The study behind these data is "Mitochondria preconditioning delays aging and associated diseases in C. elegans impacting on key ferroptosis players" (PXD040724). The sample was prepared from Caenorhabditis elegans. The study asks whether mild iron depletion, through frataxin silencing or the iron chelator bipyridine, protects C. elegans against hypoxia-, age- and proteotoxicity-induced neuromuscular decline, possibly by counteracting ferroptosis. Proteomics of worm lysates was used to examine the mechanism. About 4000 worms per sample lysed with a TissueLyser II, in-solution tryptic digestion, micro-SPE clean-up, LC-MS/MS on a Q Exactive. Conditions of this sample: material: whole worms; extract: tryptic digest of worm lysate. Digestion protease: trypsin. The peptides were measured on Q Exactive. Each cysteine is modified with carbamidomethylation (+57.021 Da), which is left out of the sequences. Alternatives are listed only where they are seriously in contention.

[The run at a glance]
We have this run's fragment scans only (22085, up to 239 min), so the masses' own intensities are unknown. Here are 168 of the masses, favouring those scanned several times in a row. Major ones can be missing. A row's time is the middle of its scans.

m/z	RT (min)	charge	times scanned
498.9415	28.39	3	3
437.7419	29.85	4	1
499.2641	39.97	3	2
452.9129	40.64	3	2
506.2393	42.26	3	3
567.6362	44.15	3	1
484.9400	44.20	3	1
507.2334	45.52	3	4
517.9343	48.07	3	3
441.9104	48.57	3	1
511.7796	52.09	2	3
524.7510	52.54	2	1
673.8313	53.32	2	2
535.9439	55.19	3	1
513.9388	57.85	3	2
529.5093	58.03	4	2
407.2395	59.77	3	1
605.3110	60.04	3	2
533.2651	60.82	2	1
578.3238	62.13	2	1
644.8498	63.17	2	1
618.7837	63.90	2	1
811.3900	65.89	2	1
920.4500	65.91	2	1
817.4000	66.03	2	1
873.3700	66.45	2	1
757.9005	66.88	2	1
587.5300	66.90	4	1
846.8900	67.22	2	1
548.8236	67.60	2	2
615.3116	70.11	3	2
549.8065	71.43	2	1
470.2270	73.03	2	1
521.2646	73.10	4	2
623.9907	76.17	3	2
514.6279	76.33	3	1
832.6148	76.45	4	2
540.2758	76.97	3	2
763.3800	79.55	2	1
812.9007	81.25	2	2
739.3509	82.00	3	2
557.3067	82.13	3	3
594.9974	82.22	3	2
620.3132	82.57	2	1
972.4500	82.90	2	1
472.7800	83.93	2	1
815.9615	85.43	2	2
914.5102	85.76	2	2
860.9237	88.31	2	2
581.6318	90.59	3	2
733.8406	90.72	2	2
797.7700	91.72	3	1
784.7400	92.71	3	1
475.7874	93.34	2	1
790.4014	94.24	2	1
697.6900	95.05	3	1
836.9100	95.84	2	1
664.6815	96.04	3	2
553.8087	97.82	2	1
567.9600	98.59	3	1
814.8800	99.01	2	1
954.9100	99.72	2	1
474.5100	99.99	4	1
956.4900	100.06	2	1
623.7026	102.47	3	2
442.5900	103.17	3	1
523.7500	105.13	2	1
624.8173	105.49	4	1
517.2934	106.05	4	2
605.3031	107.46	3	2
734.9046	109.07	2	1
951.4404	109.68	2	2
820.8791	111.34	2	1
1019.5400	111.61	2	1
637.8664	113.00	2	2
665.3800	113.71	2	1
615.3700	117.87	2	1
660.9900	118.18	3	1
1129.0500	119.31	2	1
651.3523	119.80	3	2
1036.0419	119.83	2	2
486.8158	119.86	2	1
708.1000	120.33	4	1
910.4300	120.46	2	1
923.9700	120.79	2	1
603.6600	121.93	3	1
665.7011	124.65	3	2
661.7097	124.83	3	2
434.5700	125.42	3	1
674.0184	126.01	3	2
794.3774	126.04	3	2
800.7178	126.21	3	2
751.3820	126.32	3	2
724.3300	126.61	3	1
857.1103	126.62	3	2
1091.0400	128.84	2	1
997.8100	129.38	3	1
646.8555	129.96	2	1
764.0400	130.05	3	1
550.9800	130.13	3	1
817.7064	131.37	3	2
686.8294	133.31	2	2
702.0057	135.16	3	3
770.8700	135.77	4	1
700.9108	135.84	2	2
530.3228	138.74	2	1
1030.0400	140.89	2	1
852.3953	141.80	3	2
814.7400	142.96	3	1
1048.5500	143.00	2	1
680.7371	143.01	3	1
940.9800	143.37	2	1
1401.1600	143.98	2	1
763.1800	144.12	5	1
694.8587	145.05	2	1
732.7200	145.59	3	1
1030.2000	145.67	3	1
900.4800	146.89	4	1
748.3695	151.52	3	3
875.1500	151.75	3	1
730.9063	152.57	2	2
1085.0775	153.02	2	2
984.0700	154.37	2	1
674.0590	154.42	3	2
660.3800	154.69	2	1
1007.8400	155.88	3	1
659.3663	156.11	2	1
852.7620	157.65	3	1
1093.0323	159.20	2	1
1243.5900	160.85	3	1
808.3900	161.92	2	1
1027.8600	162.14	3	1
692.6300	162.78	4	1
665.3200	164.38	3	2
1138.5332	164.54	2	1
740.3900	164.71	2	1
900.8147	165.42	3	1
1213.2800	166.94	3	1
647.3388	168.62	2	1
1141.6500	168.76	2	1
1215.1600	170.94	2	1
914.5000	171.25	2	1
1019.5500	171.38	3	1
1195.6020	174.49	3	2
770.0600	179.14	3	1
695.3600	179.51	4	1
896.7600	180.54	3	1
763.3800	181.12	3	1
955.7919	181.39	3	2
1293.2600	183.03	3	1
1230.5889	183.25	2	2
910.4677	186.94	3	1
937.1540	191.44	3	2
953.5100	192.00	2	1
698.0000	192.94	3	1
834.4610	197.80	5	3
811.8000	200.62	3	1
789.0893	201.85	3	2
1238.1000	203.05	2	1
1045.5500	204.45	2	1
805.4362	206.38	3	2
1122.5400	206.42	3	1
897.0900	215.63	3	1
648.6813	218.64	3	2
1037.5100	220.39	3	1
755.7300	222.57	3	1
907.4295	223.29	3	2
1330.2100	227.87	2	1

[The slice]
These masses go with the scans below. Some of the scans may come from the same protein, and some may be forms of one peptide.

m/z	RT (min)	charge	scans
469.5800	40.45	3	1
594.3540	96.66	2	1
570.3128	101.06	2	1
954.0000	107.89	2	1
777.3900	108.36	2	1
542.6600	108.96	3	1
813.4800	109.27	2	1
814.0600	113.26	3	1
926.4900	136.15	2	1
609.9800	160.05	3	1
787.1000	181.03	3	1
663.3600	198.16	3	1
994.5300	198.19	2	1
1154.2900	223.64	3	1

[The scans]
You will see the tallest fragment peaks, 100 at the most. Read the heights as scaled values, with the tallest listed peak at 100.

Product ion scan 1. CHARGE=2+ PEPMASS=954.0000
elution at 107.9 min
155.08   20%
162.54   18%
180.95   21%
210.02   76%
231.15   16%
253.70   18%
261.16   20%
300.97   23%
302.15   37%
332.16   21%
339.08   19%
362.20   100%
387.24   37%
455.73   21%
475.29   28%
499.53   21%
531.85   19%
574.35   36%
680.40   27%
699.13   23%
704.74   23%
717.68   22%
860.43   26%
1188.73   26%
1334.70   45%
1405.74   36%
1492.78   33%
Peak assignments:
261.16  y2 +NK
362.20  y3 +T
475.29  y4 +I
574.35  y5 +V
1334.70  y12
1405.74  y13 +A
1492.78  y14 +S
155.08  b2 +GP
302.15  b3 +F
Sequence: GPFLSAAQNQYGVVITNK, 0.99

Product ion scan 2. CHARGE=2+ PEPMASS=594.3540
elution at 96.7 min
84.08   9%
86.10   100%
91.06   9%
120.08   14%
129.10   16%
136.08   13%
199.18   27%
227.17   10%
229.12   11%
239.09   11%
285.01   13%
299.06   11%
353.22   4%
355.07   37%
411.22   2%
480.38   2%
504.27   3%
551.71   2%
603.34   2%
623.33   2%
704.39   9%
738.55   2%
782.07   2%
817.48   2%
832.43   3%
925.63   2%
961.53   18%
Peak assignments:
504.27  y4
603.34  y5 +V
704.39  y6 +T
817.48  y7 +I
961.53  y9 +GS
227.17  b2 +LL
353.22  b4-H2O
199.18  a2
86.10  imm. L/I
Sequence: LLGSITVSEIR, 0.99

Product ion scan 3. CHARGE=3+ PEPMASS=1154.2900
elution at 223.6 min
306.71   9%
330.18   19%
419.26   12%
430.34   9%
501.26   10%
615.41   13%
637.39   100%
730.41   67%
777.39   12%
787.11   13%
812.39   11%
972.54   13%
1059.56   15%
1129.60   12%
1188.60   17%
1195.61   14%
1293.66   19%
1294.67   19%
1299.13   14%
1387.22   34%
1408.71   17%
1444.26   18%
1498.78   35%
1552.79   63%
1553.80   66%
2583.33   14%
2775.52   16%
Peak assignments:
730.41  y7
972.54  y9 +LE
1059.56  y10 +S
1188.60  y11 +E
1293.66  y24^2
1498.78  y28-NH3^2
330.18  b3-H2O
2583.33  b24-H2O
Sequence: LSFVQLSVDTLNEAIKLEGTLESLEPSQLASK as its M+1 isotope, 0.30; LSFVQLSVDTLN(deam)EAIKLEGTLESLEPSQLASK, 0.25
Either deamidation, or the instrument picked a heavier isotope.

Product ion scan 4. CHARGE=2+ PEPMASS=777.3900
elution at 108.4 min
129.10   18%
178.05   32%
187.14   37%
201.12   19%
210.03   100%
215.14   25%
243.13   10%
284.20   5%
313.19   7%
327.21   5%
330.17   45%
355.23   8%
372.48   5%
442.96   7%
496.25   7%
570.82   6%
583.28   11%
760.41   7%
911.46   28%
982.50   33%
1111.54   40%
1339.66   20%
Peak assignments:
496.25  y4
583.28  y5 +S
911.46  y8 +TNI
982.50  y9 +A
1111.54  y10 +E
1339.66  y12 +DI
215.14  b2 +TL
330.17  b3 +D
187.14  a2
201.12  internal-IS
243.13  internal-IE
Sequence: TLDIEATNISFSSR, 0.99

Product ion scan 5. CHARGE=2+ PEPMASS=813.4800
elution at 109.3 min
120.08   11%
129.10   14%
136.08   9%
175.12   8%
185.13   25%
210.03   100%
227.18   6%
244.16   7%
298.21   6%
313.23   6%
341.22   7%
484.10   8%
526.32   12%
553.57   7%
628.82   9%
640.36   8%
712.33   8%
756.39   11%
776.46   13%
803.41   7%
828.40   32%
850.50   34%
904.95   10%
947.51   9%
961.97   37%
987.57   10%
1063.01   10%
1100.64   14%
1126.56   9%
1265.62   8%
Peak assignments:
244.16  y2 +PK
640.36  y6
850.50  y8 +PL
987.57  y9 +H
1100.64  y10 +I
185.13  b2 +AL
298.21  b3 +L
526.32  b5 +EV
776.46  b7 +IH
129.10  y1-H2O
Sequence: ALLEVIHPLPVEAPK, 0.99

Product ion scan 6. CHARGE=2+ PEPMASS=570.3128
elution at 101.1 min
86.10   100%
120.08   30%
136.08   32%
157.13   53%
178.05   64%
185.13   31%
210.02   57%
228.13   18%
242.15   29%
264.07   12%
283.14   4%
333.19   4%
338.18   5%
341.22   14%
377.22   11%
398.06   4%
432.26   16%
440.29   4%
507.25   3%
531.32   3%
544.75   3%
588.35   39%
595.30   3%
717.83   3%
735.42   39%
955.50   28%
Peak assignments:
333.19  y3 +TGR
432.26  y4 +V
531.32  y5 +V
588.35  y6 +G
735.42  y7 +F
955.50  y9 +GY
185.13  b2 +AL
242.15  b3 +G
157.13  a2
86.10  imm. L/I
120.08  imm. F
136.08  imm. Y
Sequence: ALGYFGVVTGR, 0.99

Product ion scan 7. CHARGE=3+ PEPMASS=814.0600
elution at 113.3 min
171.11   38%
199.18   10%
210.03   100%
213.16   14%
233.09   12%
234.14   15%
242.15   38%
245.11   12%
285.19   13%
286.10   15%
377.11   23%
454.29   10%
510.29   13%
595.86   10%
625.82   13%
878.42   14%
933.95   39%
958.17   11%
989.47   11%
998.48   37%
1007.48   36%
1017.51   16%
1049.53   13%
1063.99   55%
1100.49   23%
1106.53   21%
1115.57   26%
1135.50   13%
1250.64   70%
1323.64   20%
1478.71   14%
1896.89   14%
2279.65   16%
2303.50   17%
Peak assignments: no assignments
Sequence: no confident match

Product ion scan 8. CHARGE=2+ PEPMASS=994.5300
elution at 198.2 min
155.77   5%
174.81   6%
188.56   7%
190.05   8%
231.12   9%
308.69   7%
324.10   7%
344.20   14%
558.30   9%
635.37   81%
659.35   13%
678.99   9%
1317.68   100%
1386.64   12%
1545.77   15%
Peak assignments:
1317.68  y13
659.35  y13^2
1545.77  y15 +DL
231.12  b2 +MV
344.20  b3 +L
558.30  b5 +VD
Sequence: MVLVDLPGVISTVTADMAR, 0.90

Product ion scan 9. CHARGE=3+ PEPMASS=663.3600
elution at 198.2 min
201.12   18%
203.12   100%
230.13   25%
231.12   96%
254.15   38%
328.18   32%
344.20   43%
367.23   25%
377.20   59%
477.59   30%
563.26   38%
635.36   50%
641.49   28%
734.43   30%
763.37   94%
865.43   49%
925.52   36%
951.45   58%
Peak assignments:
377.20  y3 +MAR
563.26  y5 +AD
763.37  y7 +VT
951.45  y9 +ST
231.12  b2 +MV
344.20  b3 +L
203.12  a2
201.12  internal-IS
254.15  internal-PGV
328.18  internal-LVD
367.23  internal-LPGV
Sequence: MVLVDLPGVISTVTADMAR, 0.90

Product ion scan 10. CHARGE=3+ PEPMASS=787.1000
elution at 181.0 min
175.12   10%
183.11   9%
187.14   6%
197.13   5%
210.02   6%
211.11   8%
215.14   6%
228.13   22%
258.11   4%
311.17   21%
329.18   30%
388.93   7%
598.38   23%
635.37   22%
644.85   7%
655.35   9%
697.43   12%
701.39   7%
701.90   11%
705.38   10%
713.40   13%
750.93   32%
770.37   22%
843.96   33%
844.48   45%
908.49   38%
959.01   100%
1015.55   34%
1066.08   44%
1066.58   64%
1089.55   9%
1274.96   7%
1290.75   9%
Peak assignments:
175.12  y1 +R
598.38  y5
713.40  y6 +D
644.85  y11^2
701.39  y12^2 +L
750.93  y13^2 +V
843.96  y14^2 +W
908.49  y15^2 +E
1015.55  y17^2 +IT
1066.08  y18^2 +T
228.13  b2 +LN
329.18  b3 +T
959.01  b16^2
211.11  b2-NH3
311.17  b3-H2O
187.14  internal-TI-CO
197.13  internal-PV
215.14  internal-TI
701.90  y12^2 M+1
1066.58  y18^2 M+1
Sequence: LNTITEWVLITFVDDRAPVR as its M+1 isotope, 0.99

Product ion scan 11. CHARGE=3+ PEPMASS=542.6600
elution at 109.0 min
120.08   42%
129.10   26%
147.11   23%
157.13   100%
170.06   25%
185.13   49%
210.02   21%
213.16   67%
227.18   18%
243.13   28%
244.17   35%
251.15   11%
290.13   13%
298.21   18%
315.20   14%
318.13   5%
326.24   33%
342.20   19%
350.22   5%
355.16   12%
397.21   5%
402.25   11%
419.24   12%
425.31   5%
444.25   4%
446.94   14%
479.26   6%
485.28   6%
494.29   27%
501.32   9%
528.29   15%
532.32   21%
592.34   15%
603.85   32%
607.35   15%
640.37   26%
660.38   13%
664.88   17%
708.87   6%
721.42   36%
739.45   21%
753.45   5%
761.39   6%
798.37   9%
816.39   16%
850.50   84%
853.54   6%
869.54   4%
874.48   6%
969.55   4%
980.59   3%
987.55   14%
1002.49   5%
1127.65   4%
The same neutral mass as scan 5, at another charge and at about the same time. Shared peaks include that scan's b2, b3, y2, y6, y8 and y9.
Peak assignments:
147.11  y1 +K
244.17  y2 +P
315.20  y3 +A
444.25  y4 +E
640.37  y6 +PV
753.45  y7 +L
850.50  y8 +P
987.55  y9 +H
494.29  y9^2
664.88  y12^2 +EVI
721.42  y13^2 +L
185.13  b2 +AL
298.21  b3 +L
129.10  y1-H2O
969.55  y9-H2O
485.28  y9-H2O^2
157.13  a2
213.16  internal-VI
227.18  internal-LL
243.13  internal-LE
251.15  internal-IH
342.20  internal-LEV
350.22  internal-VIH
397.21  internal-PVEA
479.26  internal-EVIH
607.35  internal-PLPVEA
Sequence: ALLEVIHPLPVEAPK, 0.99

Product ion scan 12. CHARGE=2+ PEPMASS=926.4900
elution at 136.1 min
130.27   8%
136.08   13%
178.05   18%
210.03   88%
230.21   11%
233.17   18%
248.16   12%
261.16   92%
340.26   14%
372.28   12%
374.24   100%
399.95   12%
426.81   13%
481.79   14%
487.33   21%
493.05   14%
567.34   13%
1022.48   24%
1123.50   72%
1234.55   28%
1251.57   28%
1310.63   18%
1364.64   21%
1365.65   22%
Peak assignments: no assignments
Sequence: unassigned

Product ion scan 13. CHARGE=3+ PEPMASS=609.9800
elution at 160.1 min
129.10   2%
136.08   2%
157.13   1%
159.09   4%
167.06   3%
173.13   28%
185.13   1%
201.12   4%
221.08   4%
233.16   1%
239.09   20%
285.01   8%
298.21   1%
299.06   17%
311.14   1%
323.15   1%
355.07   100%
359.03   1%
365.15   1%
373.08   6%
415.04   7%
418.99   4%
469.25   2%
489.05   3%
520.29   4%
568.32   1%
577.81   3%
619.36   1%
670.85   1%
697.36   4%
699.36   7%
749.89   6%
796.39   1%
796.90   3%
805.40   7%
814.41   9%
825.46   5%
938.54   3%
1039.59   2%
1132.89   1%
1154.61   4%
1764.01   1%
Peak assignments:
469.25  y3 +FFR
568.32  y4 +V
697.36  y5 +E
825.46  y6 +K
938.54  y7 +L
1039.59  y8 +T
520.29  y8^2
1154.61  y9 +D
577.81  y9^2
670.85  y10^2 +W
699.36  y11^2 +G
749.89  y12^2 +T
814.41  y13^2 +E
201.12  b2 +SI
805.40  y13-H2O^2
173.13  a2
159.09  imm. W
Sequence: SIETGWDTLKEVFFR, 0.99

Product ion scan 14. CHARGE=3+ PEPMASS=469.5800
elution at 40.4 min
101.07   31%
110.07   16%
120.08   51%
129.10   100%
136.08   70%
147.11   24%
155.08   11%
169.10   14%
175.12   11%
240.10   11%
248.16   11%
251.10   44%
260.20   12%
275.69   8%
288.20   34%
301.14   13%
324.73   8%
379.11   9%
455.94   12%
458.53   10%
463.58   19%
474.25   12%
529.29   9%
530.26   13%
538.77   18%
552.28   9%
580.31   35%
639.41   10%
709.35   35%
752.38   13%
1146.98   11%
Peak assignments: no assignments
Sequence: no peptide assigned

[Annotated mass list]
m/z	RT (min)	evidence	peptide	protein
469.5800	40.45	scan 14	no label	-
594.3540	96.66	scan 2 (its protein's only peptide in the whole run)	LLGSITVSEIR	usp-50 (rests on one peptide)
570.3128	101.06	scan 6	ALGYFGVVTGR	eat-3
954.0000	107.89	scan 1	GPFLSAAQNQYGVVITNK	twf-2
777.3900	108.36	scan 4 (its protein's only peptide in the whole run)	TLDIEATNISFSSR	T23G5.2 (rests on one peptide)
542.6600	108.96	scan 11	ALLEVIHPLPVEAPK	twf-2
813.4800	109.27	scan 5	ALLEVIHPLPVEAPK	twf-2
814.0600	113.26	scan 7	no label	-
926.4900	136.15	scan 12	no label	-
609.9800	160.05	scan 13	SIETGWDTLKEVFFR	eat-3
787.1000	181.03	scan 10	LNTITEWVLITFVDDRAPVR as its M+1 isotope	twf-2
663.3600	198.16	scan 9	MVLVDLPGVISTVTADMAR	eat-3
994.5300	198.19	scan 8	MVLVDLPGVISTVTADMAR	eat-3
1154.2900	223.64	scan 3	LSFVQLSVDTLNEAIKLEGTLESLEPSQLASK as its M+1 isotope (only a guess)	twf-2, if the peptide is right

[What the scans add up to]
- Scans 1, 5, 10 and 11: 3 peptides of Twinfilin (twf-2, Q20173). These scans cover residues 73-92, 271-288 and 301-315 of its 333 residues. Scan 3 may belong here too.
- Scans 6, 8, 9 and 13: 3 peptides of Dynamin-like GTPase OPA1, mitochondrial (eat-3, Q18965). These scans cover residues 393-411, 494-504 and 668-682 of its 964 residues.